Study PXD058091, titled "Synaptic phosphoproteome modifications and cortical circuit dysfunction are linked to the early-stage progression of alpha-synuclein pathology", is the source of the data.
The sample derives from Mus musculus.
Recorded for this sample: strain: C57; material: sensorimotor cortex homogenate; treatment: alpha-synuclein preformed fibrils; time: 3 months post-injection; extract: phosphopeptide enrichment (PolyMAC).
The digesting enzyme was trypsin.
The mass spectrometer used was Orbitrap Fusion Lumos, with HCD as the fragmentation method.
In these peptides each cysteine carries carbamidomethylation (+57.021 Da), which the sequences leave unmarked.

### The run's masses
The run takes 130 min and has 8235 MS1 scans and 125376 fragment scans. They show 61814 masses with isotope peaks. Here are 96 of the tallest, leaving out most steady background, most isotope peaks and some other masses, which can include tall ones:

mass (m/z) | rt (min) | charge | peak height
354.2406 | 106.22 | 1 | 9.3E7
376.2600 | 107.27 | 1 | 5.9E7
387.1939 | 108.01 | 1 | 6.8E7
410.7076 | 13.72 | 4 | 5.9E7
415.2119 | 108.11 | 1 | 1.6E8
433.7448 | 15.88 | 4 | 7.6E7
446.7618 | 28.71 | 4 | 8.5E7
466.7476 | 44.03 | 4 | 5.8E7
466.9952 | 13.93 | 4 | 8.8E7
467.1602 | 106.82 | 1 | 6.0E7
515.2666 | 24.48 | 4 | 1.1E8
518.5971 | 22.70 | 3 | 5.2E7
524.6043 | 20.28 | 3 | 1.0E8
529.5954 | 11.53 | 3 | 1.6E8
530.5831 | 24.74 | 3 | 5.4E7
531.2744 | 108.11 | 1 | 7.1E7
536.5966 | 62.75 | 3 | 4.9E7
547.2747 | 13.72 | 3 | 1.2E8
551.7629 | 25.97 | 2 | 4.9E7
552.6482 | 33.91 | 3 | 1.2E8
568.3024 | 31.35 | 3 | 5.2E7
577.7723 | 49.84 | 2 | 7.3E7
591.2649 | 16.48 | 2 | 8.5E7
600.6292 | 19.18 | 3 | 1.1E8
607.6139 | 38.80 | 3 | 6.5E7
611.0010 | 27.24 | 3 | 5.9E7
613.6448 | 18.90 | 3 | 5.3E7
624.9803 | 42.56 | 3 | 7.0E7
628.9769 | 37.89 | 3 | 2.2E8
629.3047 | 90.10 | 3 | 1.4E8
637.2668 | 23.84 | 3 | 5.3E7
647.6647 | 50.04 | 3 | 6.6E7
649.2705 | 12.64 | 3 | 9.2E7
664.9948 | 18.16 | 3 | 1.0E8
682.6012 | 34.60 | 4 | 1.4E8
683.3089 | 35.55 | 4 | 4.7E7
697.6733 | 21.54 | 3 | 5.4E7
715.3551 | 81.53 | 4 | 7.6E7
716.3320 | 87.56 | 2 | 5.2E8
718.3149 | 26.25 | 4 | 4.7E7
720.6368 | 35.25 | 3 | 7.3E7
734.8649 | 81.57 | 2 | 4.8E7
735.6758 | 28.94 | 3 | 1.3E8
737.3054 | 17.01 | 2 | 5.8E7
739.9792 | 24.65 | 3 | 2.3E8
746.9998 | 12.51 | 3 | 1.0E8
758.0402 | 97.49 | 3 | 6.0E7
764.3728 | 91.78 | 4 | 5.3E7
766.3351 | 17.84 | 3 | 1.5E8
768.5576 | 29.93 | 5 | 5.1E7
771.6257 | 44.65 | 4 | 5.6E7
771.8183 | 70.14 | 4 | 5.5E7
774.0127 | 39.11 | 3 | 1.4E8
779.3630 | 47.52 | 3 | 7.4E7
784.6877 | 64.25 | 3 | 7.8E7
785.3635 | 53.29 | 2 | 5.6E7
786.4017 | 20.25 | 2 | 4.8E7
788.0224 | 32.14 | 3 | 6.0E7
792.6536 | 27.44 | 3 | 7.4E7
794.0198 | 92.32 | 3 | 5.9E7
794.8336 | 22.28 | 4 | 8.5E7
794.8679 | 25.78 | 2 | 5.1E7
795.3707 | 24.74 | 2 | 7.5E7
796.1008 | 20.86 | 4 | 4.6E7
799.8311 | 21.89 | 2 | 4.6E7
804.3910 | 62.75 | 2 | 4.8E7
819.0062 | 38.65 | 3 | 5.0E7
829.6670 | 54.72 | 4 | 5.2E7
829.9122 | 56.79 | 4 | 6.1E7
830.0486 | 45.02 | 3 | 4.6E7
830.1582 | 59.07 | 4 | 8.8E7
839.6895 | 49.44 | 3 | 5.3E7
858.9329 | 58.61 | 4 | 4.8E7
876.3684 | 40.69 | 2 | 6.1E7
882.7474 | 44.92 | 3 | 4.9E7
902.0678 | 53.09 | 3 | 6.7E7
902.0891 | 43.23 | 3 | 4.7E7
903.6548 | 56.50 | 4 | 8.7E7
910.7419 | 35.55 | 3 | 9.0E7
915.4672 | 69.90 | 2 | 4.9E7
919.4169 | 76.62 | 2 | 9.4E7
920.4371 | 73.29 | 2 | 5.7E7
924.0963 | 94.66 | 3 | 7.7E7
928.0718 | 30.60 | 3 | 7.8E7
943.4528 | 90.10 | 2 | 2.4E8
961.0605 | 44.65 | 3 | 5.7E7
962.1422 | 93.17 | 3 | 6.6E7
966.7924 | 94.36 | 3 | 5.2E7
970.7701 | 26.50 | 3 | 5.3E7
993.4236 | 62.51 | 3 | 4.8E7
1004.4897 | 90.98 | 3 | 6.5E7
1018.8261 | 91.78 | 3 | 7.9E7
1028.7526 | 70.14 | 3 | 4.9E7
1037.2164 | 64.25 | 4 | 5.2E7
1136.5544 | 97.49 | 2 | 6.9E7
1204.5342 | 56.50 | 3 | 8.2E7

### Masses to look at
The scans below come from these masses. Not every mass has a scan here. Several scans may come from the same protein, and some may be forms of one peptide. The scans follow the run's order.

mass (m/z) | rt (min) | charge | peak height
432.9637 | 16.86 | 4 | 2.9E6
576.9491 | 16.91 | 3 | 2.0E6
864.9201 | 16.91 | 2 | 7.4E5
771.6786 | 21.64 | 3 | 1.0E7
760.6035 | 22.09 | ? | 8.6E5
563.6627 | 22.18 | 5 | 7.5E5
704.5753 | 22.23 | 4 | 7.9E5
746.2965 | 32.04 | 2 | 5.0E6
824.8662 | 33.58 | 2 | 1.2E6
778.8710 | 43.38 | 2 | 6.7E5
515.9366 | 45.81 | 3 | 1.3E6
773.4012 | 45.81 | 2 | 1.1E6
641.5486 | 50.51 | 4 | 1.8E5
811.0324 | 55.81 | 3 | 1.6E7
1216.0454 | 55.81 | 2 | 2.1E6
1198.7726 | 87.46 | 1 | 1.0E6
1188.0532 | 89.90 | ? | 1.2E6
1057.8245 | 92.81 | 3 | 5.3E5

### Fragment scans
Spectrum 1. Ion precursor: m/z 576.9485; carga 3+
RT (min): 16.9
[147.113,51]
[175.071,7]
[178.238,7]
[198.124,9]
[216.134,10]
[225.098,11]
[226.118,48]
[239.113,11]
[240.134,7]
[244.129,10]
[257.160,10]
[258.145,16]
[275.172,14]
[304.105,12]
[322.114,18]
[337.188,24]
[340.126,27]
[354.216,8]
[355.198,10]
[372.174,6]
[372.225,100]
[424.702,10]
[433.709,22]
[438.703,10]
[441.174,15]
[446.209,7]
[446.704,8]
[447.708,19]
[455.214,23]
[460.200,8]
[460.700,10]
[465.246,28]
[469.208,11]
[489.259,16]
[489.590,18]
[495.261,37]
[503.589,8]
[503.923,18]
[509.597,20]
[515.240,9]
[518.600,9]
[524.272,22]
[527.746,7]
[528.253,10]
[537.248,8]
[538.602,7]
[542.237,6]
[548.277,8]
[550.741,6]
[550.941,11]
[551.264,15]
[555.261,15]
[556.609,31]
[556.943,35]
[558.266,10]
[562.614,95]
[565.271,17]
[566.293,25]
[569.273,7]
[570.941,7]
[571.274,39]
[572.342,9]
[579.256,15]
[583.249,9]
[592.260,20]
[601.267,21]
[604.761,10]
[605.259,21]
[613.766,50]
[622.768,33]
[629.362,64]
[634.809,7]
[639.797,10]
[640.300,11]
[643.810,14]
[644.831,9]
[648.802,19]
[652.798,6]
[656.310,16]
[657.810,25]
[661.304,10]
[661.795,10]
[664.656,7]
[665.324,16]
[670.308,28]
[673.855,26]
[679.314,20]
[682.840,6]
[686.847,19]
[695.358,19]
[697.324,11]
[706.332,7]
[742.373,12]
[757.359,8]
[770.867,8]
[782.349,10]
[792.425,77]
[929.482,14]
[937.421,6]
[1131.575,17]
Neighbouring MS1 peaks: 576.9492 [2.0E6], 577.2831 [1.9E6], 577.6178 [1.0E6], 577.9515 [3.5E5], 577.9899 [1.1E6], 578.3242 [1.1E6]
Hits:
1. DSHTR[+0.9840]TTHYGSLPQK, probability 0.90
Fragment assignments: 372.225 y3, 792.425 y7, 629.362 y6, 147.113 y1, 613.766 b11-H2O++, 226.118 internal PQ, 571.274 p-NH3+++, 622.768 b11++, 670.308 b12-H2O++, 465.246 y8++, 340.126 b3, 566.293 y10++, 679.314 b12++, 509.597 y13+++, 695.358 y12++, 686.847 y12-NH3++, 322.114 b3-H2O, 1131.575 y10, 258.145 y2-NH3, 441.174 b4, 579.256 b10++, 929.482 y8, 275.172 y2, 225.098 internal SH, 239.113 internal HT, 469.208 b8++, 257.160 y2-H2O, 460.700 b8-NH3++, 355.198 y3-NH3, 782.349 b7-H2O, 572.342 y5, 198.124 internal PQ-CO, 644.831 y11++, 354.216 y3-H2O, 460.200 b8-H2O++, 538.602 y14+++, 570.941 p-H2O+++, 175.071 a2, 937.421 b8, 550.741 b9++

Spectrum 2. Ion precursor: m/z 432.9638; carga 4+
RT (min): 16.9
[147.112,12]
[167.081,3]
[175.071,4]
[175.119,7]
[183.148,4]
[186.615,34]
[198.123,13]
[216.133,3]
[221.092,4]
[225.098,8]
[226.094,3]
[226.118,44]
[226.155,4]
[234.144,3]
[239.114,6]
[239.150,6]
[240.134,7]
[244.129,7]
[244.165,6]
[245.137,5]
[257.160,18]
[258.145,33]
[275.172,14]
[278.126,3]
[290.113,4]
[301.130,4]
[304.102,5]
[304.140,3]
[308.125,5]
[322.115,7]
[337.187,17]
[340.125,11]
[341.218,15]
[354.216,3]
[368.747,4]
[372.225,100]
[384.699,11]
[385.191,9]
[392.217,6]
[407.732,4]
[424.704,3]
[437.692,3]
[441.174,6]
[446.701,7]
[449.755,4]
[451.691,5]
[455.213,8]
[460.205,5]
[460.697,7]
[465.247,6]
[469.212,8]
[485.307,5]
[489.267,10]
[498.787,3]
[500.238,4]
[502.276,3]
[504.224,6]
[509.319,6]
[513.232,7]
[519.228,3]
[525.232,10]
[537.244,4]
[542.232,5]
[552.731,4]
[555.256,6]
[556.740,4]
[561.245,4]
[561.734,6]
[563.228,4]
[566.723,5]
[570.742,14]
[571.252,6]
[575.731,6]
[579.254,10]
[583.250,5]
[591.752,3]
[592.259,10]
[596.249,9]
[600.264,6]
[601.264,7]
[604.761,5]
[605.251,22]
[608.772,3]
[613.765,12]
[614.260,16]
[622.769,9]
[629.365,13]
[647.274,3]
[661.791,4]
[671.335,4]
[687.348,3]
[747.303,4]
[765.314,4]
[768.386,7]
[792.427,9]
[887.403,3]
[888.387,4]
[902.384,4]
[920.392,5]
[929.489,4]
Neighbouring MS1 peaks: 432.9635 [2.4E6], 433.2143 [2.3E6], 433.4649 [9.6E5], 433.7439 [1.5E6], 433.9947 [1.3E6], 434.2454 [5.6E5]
Same neutral mass as scan 1, at another charge and at about the same time. Shared peaks include that scan's b11++, y1, y2, y3, y6, y7, y8 and y8++.
Hits:
1. DSHTR[+0.9840]TTHYGSLPQK, probability 0.85
2. something unlisted, probability 0.15
Fragment assignments: 372.225 y3, 226.118 internal PQ, 186.615 y3++, 258.145 y2-NH3, 257.160 y2-H2O, 614.260 b11-NH3++, 275.172 y2, 570.742 b10-NH3++, 629.365 y6, 198.123 internal PQ-CO, 613.765 b11-H2O++, 147.112 y1, 340.125 b3, 579.254 b10++, 622.769 b11++, 792.427 y7, 469.212 b8++, 225.098 internal SH, 460.697 b8-NH3++, 322.115 b3-H2O, 239.114 internal HT, 465.247 y8++, 441.174 b4, 485.307 y4, 460.205 b8-H2O++, 920.392 b8-NH3, 542.232 b9-NH3++, 308.125 internal YGS, 290.113 internal YGS-H2O, 221.092 b4++, 929.489 y8, 301.130 internal HY, 175.071 a2, 354.216 y3-H2O

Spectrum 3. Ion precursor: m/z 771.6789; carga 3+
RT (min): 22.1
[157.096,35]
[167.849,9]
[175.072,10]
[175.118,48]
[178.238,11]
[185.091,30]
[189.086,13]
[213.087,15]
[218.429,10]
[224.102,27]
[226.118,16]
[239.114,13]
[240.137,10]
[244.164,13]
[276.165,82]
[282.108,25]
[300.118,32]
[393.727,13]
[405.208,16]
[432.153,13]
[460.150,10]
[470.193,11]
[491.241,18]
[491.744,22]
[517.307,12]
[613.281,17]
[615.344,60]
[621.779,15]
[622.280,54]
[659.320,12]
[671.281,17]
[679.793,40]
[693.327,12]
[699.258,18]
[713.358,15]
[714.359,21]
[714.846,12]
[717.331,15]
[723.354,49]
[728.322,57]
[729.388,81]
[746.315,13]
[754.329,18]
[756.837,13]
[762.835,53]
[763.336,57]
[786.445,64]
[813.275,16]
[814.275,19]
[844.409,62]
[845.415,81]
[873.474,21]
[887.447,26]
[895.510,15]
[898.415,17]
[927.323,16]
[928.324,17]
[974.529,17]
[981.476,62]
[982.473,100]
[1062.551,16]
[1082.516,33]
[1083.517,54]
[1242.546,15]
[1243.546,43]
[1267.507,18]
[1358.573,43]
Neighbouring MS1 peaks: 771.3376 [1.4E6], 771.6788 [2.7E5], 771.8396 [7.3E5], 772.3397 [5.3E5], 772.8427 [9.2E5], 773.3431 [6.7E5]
Hits:
1. SSS[+79.9663]PGAGGGHSTSTSTSPATTLQR picked at isotope +1, probability 0.30
2. SSSPGAGGGHSTSTS[+79.9663]TSPATTLQR picked at isotope +1, probability 0.15
3. SSSPGAGGGHSTS[+79.9663]TSTSPATTLQR picked at isotope +1, probability 0.15
4. SSSPGAGGGHS[+79.9663]TSTSTSPATTLQR picked at isotope +1, probability 0.10
5. something unlisted, probability 0.30
Fragment assignments (best match): 786.445 y7, 763.336 b18-H3PO4++, 175.118 y1, 873.474 y8, 671.281 b16-H3PO4++, 974.529 y9, 393.727 y7++, 517.307 y4, 175.072 b2

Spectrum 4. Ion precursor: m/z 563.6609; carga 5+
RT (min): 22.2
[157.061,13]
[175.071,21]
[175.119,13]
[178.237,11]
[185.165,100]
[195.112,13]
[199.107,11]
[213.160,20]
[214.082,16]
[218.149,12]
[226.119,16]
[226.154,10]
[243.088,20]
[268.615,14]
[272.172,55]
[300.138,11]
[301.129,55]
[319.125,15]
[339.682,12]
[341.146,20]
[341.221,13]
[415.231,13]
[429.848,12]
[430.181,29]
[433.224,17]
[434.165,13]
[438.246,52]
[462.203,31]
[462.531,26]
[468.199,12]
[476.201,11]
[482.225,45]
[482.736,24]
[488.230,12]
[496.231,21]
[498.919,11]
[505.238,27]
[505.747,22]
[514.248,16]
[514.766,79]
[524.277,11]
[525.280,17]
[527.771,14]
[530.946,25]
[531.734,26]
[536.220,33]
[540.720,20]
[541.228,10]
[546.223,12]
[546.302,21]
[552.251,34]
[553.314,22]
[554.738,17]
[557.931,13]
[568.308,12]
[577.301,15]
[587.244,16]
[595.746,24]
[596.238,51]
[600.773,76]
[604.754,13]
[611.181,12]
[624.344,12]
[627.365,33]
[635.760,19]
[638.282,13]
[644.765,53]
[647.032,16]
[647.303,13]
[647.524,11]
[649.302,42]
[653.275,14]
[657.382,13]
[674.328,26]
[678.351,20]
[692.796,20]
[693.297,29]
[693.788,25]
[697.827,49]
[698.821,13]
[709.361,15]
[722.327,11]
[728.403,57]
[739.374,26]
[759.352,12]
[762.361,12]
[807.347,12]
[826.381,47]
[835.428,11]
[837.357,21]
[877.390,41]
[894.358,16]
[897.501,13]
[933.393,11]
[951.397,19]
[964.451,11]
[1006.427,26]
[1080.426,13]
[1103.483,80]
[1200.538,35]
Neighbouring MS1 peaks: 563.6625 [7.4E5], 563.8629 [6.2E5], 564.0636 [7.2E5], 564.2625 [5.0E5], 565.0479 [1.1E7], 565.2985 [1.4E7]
Hits:
1. VIQWCTHHKDDPPPPEDDENKEK, probability 0.90
Fragment assignments: 185.165 a2, 1103.483 y9, 600.773 y10++, 697.827 y12++, 649.302 y11++, 877.390 y7, 1200.538 y10, 552.251 y9++, 1006.427 y8, 213.160 b2, 341.221 b3, 762.361 y6, 759.352 b12++

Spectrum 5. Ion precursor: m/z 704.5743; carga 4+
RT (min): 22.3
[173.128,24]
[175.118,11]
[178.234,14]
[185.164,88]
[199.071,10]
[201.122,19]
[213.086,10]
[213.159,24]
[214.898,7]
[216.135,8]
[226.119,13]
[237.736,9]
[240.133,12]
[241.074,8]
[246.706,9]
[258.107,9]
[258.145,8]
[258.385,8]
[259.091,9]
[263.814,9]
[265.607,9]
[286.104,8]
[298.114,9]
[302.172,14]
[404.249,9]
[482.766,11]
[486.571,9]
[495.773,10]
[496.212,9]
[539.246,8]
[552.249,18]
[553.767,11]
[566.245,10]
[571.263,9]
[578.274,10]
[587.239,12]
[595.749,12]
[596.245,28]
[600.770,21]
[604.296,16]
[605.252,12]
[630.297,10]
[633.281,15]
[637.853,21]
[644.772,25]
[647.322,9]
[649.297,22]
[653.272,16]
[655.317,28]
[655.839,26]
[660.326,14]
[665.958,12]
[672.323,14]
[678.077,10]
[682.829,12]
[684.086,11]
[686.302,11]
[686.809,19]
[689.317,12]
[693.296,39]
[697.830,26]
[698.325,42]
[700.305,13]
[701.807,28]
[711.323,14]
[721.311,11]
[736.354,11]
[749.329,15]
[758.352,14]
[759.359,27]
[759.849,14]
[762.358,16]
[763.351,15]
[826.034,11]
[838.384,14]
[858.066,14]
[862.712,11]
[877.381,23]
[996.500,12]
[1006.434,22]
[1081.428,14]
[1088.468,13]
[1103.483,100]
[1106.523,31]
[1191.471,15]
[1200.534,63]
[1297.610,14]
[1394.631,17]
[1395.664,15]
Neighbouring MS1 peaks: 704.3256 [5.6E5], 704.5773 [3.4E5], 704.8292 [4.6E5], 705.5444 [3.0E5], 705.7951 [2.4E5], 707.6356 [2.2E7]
Hits:
1. VIQWCTHHKDDPPPPEDDENKEK picked at isotope +1, probability 0.60
2. VIQ[+0.9840]WCTHHKDDPPPPEDDENKEK, probability 0.25
3. something unlisted, probability 0.15
Fragment assignments (best match): 1103.483 y9, 185.164 a2, 1200.534 y10, 698.325 y12++ M+1, 701.807 b11-H2O++, 759.359 b12++, 697.830 y12++, 213.159 b2, 877.381 y7, 649.297 y11++, 1006.434 y8, 600.770 y10++, 552.249 y9++, 1394.631 y12, 762.358 y6, 1297.610 y11, 689.317 y12-NH3++, 571.263 b14+++, 496.212 internal HKDD, 404.249 y3, 258.145 y2-H2O

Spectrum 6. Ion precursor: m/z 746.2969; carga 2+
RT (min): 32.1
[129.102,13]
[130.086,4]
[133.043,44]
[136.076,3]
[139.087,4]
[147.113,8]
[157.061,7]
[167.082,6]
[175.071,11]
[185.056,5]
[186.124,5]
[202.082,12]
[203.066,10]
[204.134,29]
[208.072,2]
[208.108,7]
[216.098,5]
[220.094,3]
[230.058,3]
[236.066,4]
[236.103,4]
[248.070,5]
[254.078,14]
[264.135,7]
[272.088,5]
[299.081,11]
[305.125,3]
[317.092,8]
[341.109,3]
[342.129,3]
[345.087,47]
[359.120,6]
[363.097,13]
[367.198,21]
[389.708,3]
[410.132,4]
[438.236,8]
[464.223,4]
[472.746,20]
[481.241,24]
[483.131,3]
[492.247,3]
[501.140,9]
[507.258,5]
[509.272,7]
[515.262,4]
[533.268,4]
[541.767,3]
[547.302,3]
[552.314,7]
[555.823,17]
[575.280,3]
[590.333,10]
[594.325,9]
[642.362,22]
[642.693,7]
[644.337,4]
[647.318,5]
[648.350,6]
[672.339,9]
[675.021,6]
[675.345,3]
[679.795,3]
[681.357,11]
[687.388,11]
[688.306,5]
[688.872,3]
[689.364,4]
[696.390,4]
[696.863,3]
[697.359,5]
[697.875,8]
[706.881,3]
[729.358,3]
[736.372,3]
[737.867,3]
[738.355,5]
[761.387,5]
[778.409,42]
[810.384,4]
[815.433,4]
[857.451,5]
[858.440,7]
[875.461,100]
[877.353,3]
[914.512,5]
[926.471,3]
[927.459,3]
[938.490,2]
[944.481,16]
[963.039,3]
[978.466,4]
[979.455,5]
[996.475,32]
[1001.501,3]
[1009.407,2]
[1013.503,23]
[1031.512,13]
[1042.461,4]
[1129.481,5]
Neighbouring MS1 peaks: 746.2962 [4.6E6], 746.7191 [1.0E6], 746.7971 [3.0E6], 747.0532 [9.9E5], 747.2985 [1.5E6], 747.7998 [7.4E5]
Hits:
1. DSCSS[+79.9663]PPSLNYGK, probability 0.99
Fragment assignments: 875.461 y8, 345.087 b3-H2O, 133.043 Imm-C(cam), 778.409 y7, 204.134 y2, 481.241 y4, 367.198 y3, 472.746 y9-H3PO4++, 944.481 y9-H3PO4, 1031.512 y10-H3PO4, 363.097 b3, 129.102 y1-H2O, 681.357 y6, 175.071 a2, 203.066 b2, 594.325 y5, 672.339 internal PPSLNY, 147.113 y1, 438.236 y8++, 858.440 y8-NH3, 509.272 internal PPSLN, 248.070 internal SC, 857.451 y8-H2O, 186.124 y2-H2O, 185.056 b2-H2O, 761.387 y7-NH3, 1042.461 y9, 130.086 y1-NH3, 575.280 internal PSLNY, 136.076 Imm-Y, 230.058 internal SC-H2O, 389.708 y7++

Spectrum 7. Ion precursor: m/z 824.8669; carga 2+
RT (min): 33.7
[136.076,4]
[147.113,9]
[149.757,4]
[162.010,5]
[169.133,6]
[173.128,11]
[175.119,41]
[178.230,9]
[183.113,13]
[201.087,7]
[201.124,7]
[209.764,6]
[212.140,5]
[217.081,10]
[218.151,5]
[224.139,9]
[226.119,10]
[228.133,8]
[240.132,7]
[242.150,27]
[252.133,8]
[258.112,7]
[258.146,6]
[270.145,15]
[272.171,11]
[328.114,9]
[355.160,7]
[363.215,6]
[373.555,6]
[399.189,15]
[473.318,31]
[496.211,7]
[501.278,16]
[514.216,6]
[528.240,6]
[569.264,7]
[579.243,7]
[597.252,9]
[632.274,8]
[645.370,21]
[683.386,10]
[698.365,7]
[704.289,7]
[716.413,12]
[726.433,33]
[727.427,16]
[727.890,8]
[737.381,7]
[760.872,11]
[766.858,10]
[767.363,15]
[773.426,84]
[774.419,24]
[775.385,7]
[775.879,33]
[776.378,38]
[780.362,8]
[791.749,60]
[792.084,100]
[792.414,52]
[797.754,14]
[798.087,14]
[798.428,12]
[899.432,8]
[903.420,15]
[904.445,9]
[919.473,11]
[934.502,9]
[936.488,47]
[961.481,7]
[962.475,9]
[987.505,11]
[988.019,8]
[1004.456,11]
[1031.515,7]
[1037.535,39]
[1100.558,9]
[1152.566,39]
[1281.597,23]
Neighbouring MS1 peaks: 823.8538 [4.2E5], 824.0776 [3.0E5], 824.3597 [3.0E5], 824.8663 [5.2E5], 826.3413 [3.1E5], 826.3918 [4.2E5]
Hits:
1. S[+79.9663]SLEDTYGAGDGLKR, probability 0.65
2. SS[+79.9663]LEDTYGAGDGLKR, probability 0.30
Fragment assignments (best match): 773.426 y8, 936.488 y9, 175.119 y1, 1152.566 y11, 1037.535 y10, 776.378 p-H3PO4++ M+1, 775.879 p-H3PO4++, 473.318 y4, 1281.597 y12, 645.370 y6, 399.189 b4-H3PO4, 270.145 b3-H3PO4, 514.216 b5-H3PO4, 136.076 Imm-Y

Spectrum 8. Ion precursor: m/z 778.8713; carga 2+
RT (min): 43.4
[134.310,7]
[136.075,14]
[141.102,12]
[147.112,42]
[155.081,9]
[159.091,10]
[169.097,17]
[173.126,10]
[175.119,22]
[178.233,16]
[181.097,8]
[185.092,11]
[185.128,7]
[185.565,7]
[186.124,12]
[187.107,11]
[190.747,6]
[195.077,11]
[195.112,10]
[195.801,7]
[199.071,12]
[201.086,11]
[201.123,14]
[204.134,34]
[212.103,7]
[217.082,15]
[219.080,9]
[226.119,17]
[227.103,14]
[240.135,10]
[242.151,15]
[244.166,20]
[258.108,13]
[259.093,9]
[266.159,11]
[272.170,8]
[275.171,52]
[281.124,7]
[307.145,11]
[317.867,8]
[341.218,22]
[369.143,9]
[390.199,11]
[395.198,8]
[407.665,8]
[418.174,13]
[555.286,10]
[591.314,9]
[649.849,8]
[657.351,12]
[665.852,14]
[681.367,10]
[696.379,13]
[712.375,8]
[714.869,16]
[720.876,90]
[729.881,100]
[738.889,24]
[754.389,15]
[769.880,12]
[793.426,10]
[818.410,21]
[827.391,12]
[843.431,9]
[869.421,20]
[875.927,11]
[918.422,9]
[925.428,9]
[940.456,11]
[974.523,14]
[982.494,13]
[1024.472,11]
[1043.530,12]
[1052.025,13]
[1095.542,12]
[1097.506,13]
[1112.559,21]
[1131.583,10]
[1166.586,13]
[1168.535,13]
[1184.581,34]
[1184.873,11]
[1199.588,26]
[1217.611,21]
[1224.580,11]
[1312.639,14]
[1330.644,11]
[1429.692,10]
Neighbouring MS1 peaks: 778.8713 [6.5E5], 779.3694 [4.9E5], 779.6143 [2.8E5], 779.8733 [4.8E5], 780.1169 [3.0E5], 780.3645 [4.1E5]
Hits:
1. GALSSS[+79.9663]LRDLSDAGK, probability 0.70
2. GALSSSLRDLS[+79.9663]DAGK, probability 0.10
3. GALSS[+79.9663]SLRDLSDAGK, probability 0.10
4. GALS[+79.9663]SSLRDLSDAGK, probability 0.05
Fragment assignments (best match): 729.881 p-H3PO4++, 275.171 y3, 147.112 y1, 204.134 y2, 1184.581 b12-H3PO4, 1217.611 y12-H3PO4, 242.151 b3, 1312.639 b14-H3PO4, 974.523 y9, 665.852 y13-H3PO4++, 186.124 y2-H2O, 390.199 y4, 187.107 y2-NH3, 843.431 y8-H2O

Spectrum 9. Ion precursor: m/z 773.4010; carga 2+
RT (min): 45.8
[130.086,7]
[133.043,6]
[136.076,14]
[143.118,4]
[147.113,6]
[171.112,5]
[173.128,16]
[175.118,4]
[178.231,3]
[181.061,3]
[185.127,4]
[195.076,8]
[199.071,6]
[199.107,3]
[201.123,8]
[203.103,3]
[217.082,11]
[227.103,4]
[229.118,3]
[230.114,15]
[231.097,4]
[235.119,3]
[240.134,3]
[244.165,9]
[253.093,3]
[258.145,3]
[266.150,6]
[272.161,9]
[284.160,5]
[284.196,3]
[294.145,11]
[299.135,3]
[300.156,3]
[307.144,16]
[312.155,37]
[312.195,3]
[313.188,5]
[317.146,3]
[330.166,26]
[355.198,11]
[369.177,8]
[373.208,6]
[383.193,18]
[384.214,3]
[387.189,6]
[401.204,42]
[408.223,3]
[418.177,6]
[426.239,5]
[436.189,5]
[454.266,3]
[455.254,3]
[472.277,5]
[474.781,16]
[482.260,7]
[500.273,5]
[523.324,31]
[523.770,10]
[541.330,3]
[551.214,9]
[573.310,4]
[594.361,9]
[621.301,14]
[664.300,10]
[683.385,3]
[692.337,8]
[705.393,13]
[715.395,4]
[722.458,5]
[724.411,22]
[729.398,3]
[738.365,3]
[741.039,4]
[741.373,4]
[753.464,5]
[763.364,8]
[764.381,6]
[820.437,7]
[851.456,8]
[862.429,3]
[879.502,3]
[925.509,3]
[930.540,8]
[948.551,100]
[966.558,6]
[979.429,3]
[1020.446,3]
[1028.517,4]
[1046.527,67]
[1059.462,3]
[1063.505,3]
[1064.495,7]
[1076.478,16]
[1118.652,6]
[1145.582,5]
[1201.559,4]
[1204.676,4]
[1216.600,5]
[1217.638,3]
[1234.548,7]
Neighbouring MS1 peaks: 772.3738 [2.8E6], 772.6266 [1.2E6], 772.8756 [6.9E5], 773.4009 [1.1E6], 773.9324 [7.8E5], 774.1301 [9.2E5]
Hits:
1. ESIAVPEKAPIS[+79.9663]PK, probability 0.99
Fragment assignments: 948.551 y9-H3PO4, 1046.527 y9, 401.204 b4, 312.155 b3-H2O, 523.324 y5-H3PO4, 330.166 b3, 724.411 p-H3PO4++, 383.193 b4-H2O, 474.781 y9-H3PO4++, 173.128 internal SI-CO, 621.301 y5, 217.082 b2, 355.198 internal PEK, 523.770 y9++, 244.165 y2, 594.361 y6-H3PO4, 272.161 internal SIA, 692.337 y6, 201.123 internal SI, 820.437 y7, 130.086 y1-NH3, 482.260 b5-H2O, 147.113 y1, 1118.652 y11-H3PO4, 199.071 b2-H2O, 373.208 a4, 500.273 b5, 1145.582 y10, 472.277 a5, 171.112 internal AV, 313.188 y3-H3PO4, 722.458 y7-H3PO4, 185.127 internal IA, 1028.517 y9-H2O, 573.310 y10++, 227.103 internal PE, 143.118 internal AV-CO, 1204.676 b12-H3PO4, 199.107 internal PE-CO, 258.145 internal EK, 240.134 internal EK-H2O, 925.509 b9, 284.196 internal IAV, 454.266 internal VPEK

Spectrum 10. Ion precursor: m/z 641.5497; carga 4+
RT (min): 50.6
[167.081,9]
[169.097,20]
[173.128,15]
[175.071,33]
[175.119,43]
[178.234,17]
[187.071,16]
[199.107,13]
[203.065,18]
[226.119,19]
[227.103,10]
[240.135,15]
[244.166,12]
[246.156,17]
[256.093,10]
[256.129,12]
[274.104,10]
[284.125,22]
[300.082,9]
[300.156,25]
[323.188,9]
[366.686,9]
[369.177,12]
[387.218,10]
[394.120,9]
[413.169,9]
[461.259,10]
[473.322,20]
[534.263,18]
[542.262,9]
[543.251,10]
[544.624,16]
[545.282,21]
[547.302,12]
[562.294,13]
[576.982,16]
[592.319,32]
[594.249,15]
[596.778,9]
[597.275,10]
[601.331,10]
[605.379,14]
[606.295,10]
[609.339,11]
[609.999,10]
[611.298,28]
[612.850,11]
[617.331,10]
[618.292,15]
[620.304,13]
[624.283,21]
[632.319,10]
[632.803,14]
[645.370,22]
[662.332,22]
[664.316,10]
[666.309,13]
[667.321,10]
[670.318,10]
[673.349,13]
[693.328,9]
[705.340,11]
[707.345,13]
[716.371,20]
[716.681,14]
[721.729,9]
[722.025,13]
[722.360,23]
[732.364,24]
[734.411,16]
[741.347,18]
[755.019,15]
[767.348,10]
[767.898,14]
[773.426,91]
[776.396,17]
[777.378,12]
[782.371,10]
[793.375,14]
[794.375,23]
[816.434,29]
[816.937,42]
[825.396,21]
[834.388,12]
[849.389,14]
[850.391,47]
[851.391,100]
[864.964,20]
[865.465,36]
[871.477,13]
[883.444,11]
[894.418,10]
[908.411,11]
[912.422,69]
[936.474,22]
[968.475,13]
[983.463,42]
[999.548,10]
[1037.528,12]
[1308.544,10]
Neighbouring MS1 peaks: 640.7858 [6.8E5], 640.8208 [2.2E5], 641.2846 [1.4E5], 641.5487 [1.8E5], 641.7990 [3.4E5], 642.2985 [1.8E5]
Hits:
1. DSVN[+0.9840]GT[+79.9663]LARSSLEDTYGAGDGLKR, probability 0.55
2. DSVNGTLARSS[+79.9663]LEDTYGAGDGLKR picked at isotope +1, probability 0.10
3. DSVNGT[+79.9663]LARSSLEDTYGAGDGLKR picked at isotope +1, probability 0.10
4. DSVNGTLARS[+79.9663]SLEDTYGAGDGLKR picked at isotope +1, probability 0.05
5. something unlisted, probability 0.20
Fragment assignments (best match): 773.426 y8, 175.119 y1, 175.071 a2, 732.364 y14-H2O++, 645.370 y6, 284.125 b3-H2O, 936.474 y9, 473.322 y4, 741.347 b8-H3PO4, 203.065 b2, 632.803 y12-NH3++, 1037.528 y10, 670.318 b7-H3PO4, 387.218 y8++, 323.188 y6++

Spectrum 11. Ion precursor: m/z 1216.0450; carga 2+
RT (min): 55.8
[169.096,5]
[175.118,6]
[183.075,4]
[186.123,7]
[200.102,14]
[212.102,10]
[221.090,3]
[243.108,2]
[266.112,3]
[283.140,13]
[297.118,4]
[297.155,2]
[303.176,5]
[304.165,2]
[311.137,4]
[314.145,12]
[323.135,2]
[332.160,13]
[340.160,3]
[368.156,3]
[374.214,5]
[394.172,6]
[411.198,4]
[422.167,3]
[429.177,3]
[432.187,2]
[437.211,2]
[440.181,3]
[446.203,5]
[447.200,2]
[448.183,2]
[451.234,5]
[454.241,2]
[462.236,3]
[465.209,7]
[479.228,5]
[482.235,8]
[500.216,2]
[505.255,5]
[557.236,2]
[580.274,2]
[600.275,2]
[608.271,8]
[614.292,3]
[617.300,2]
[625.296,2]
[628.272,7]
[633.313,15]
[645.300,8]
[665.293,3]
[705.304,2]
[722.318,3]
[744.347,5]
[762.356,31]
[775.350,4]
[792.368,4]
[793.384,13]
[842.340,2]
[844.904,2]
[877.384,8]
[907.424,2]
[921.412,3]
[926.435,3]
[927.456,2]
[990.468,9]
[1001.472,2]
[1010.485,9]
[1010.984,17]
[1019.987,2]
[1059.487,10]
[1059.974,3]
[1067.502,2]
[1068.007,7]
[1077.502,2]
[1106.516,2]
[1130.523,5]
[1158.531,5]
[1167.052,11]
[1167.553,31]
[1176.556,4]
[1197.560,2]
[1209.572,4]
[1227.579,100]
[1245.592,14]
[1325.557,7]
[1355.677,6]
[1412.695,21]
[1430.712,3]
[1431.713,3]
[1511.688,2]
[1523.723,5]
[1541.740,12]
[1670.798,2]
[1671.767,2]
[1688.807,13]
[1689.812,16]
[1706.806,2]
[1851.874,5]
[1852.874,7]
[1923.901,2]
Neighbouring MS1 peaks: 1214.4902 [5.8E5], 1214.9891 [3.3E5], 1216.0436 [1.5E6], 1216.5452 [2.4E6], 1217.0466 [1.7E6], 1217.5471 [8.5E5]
Hits:
1. AQNPAYFEGKPAS[+79.9663]LDEGAMAGAR, probability 0.99
Fragment assignments: 1227.579 y13-H3PO4, 762.356 y8, 1412.695 y15-H3PO4, 1010.984 y20-H3PO4++ M+1, 1689.812 y17-H3PO4 M+1, 633.313 y7, 200.102 b2, 1688.807 y17-H3PO4, 332.160 internal PAY, 283.140 internal NPA, 1541.740 y16-H3PO4, 314.145 b3, 1167.052 p-H3PO4++, 212.102 internal NP, 1010.485 y20-H3PO4++, 990.468 y10, 608.271 internal PAYFE, 877.384 y9, 645.300 b6, 482.235 b5, 1325.557 y13, 1852.874 y18-H3PO4 M+1, 628.272 b6-NH3, 465.209 b5-NH3, 186.123 internal GK, 175.118 y1, 1355.677 y14-H3PO4, 394.172 b4-NH3, 169.096 internal PA, 374.214 y4, 744.347 y8-H2O, 1130.523 y12-H3PO4, 479.228 internal PAYF, 446.203 internal NPAY, 1851.874 y18-H3PO4, 303.176 y3, 505.255 y5, 183.075 b2-NH3, 411.198 b4, 297.118 b3-NH3, 311.137 internal YF, 775.350 b7-NH3, 792.368 b7, 921.412 b8, 614.292 y13-H3PO4++, 665.293 internal PAYFEG, 440.181 internal YFE, 926.435 y18-H3PO4++, 340.160 internal QNP, 462.236 internal FEGK, 1067.502 y21-H3PO4++, 1106.516 b10, 617.300 a6, 243.108 internal QN, 844.904 y17-H3PO4++, 454.241 a5

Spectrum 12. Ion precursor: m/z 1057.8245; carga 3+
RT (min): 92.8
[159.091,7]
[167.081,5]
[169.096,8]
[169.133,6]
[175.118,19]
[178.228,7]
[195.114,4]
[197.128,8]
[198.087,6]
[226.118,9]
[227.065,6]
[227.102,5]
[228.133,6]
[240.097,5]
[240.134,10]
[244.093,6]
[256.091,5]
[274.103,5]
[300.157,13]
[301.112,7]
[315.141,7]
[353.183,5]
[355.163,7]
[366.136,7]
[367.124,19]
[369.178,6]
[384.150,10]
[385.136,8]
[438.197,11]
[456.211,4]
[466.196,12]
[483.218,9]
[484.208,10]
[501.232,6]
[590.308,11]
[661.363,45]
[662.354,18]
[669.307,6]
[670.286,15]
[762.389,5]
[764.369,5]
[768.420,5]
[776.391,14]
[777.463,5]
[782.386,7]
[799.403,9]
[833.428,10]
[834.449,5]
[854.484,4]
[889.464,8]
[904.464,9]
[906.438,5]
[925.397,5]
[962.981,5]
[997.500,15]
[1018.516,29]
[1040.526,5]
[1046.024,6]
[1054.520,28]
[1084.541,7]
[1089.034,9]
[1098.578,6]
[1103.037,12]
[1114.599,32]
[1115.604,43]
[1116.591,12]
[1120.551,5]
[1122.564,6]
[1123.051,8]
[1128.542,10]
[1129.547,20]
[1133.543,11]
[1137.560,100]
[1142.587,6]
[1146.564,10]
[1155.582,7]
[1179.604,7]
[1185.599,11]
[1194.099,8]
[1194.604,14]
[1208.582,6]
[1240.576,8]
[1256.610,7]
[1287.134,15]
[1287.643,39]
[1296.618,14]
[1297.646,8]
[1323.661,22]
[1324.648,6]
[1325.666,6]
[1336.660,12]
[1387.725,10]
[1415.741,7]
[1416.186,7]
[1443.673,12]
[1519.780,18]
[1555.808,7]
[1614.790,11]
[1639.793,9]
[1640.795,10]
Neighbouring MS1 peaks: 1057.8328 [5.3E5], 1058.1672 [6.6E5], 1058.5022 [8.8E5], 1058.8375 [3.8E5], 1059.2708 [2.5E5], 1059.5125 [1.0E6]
Hits:
1. QDGTVWIPS[+79.9663]PSRQPVFYDELDAASGSLR, probability 0.90
Fragment assignments: 1137.560 y21-H3PO4++, 661.363 y7, 1287.643 y23-H3PO4++ M+1, 1018.516 y10, 1054.520 y19++, 175.118 y1, 670.286 b6-NH3, 1287.134 y23-H3PO4++, 1194.604 y22-H3PO4++ M+1, 776.391 y8, 1296.618 y12, 300.157 internal LDA, 1443.673 y13, 1336.660 y24-H3PO4++, 1133.543 y11, 1640.795 y15 M+1, 484.208 b5-NH3, 384.150 b4-H2O, 1089.034 y20-H3PO4++, 1639.793 y15, 483.218 b5-H2O, 889.464 y9, 385.136 b4-NH3, 1194.099 y22-H3PO4++, 782.386 b7-H2O, 159.091 Imm-W, 301.112 b3, 1046.024 y19-NH3++, 227.065 b2-NH3, 669.307 b6-H2O, 501.232 b5, 244.093 b2, 274.103 internal DGT, 256.091 internal DGT-H2O

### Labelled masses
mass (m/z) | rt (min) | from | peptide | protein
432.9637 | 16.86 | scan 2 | DSHTR[+0.9840]TTHYGSLPQK | Mbp
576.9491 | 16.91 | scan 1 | DSHTR[+0.9840]TTHYGSLPQK | Mbp
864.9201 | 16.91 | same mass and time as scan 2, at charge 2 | DSHTR[+0.9840]TTHYGSLPQK | Mbp
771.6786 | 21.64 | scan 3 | SSS[+79.9663]PGAGGGHSTSTSTSPATTLQR picked at isotope +1 (only a guess) | Iqsec2, if the peptide is right
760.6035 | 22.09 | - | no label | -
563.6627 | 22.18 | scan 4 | VIQWCTHHKDDPPPPEDDENKEK | Skp1
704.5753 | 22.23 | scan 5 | VIQWCTHHKDDPPPPEDDENKEK picked at isotope +1 (uncertain) | Skp1
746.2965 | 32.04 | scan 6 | DSCSS[+79.9663]PPSLNYGK | Shroom2
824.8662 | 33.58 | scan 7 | S[+79.9663]SLEDTYGAGDGLKR (site uncertain) | Iqsec2
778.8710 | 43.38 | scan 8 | GALSSS[+79.9663]LRDLSDAGK (site uncertain) | Iqsec2
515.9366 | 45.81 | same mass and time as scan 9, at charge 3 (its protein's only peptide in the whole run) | ESIAVPEKAPIS[+79.9663]PK | Macf1 (rests on one peptide)
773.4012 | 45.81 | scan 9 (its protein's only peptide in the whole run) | ESIAVPEKAPIS[+79.9663]PK | Macf1 (rests on one peptide)
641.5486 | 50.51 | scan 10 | DSVN[+0.9840]GT[+79.9663]LARSSLEDTYGAGDGLKR (modification uncertain) | Iqsec2
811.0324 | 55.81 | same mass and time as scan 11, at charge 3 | AQNPAYFEGKPAS[+79.9663]LDEGAMAGAR | Iqsec2
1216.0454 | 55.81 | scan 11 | AQNPAYFEGKPAS[+79.9663]LDEGAMAGAR | Iqsec2
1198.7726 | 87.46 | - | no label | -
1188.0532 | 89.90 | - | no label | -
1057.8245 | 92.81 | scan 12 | QDGTVWIPS[+79.9663]PSRQPVFYDELDAASGSLR | Plekha6

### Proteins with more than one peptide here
- Scans 7, 8, 10 and 11: 4 peptides of IQ motif and SEC7 domain-containing protein 2 (Iqsec2, Q5DU25). These scans cover residues 390-412 and 1104-1142 of its 1478 residues. Scan 3 may belong here too.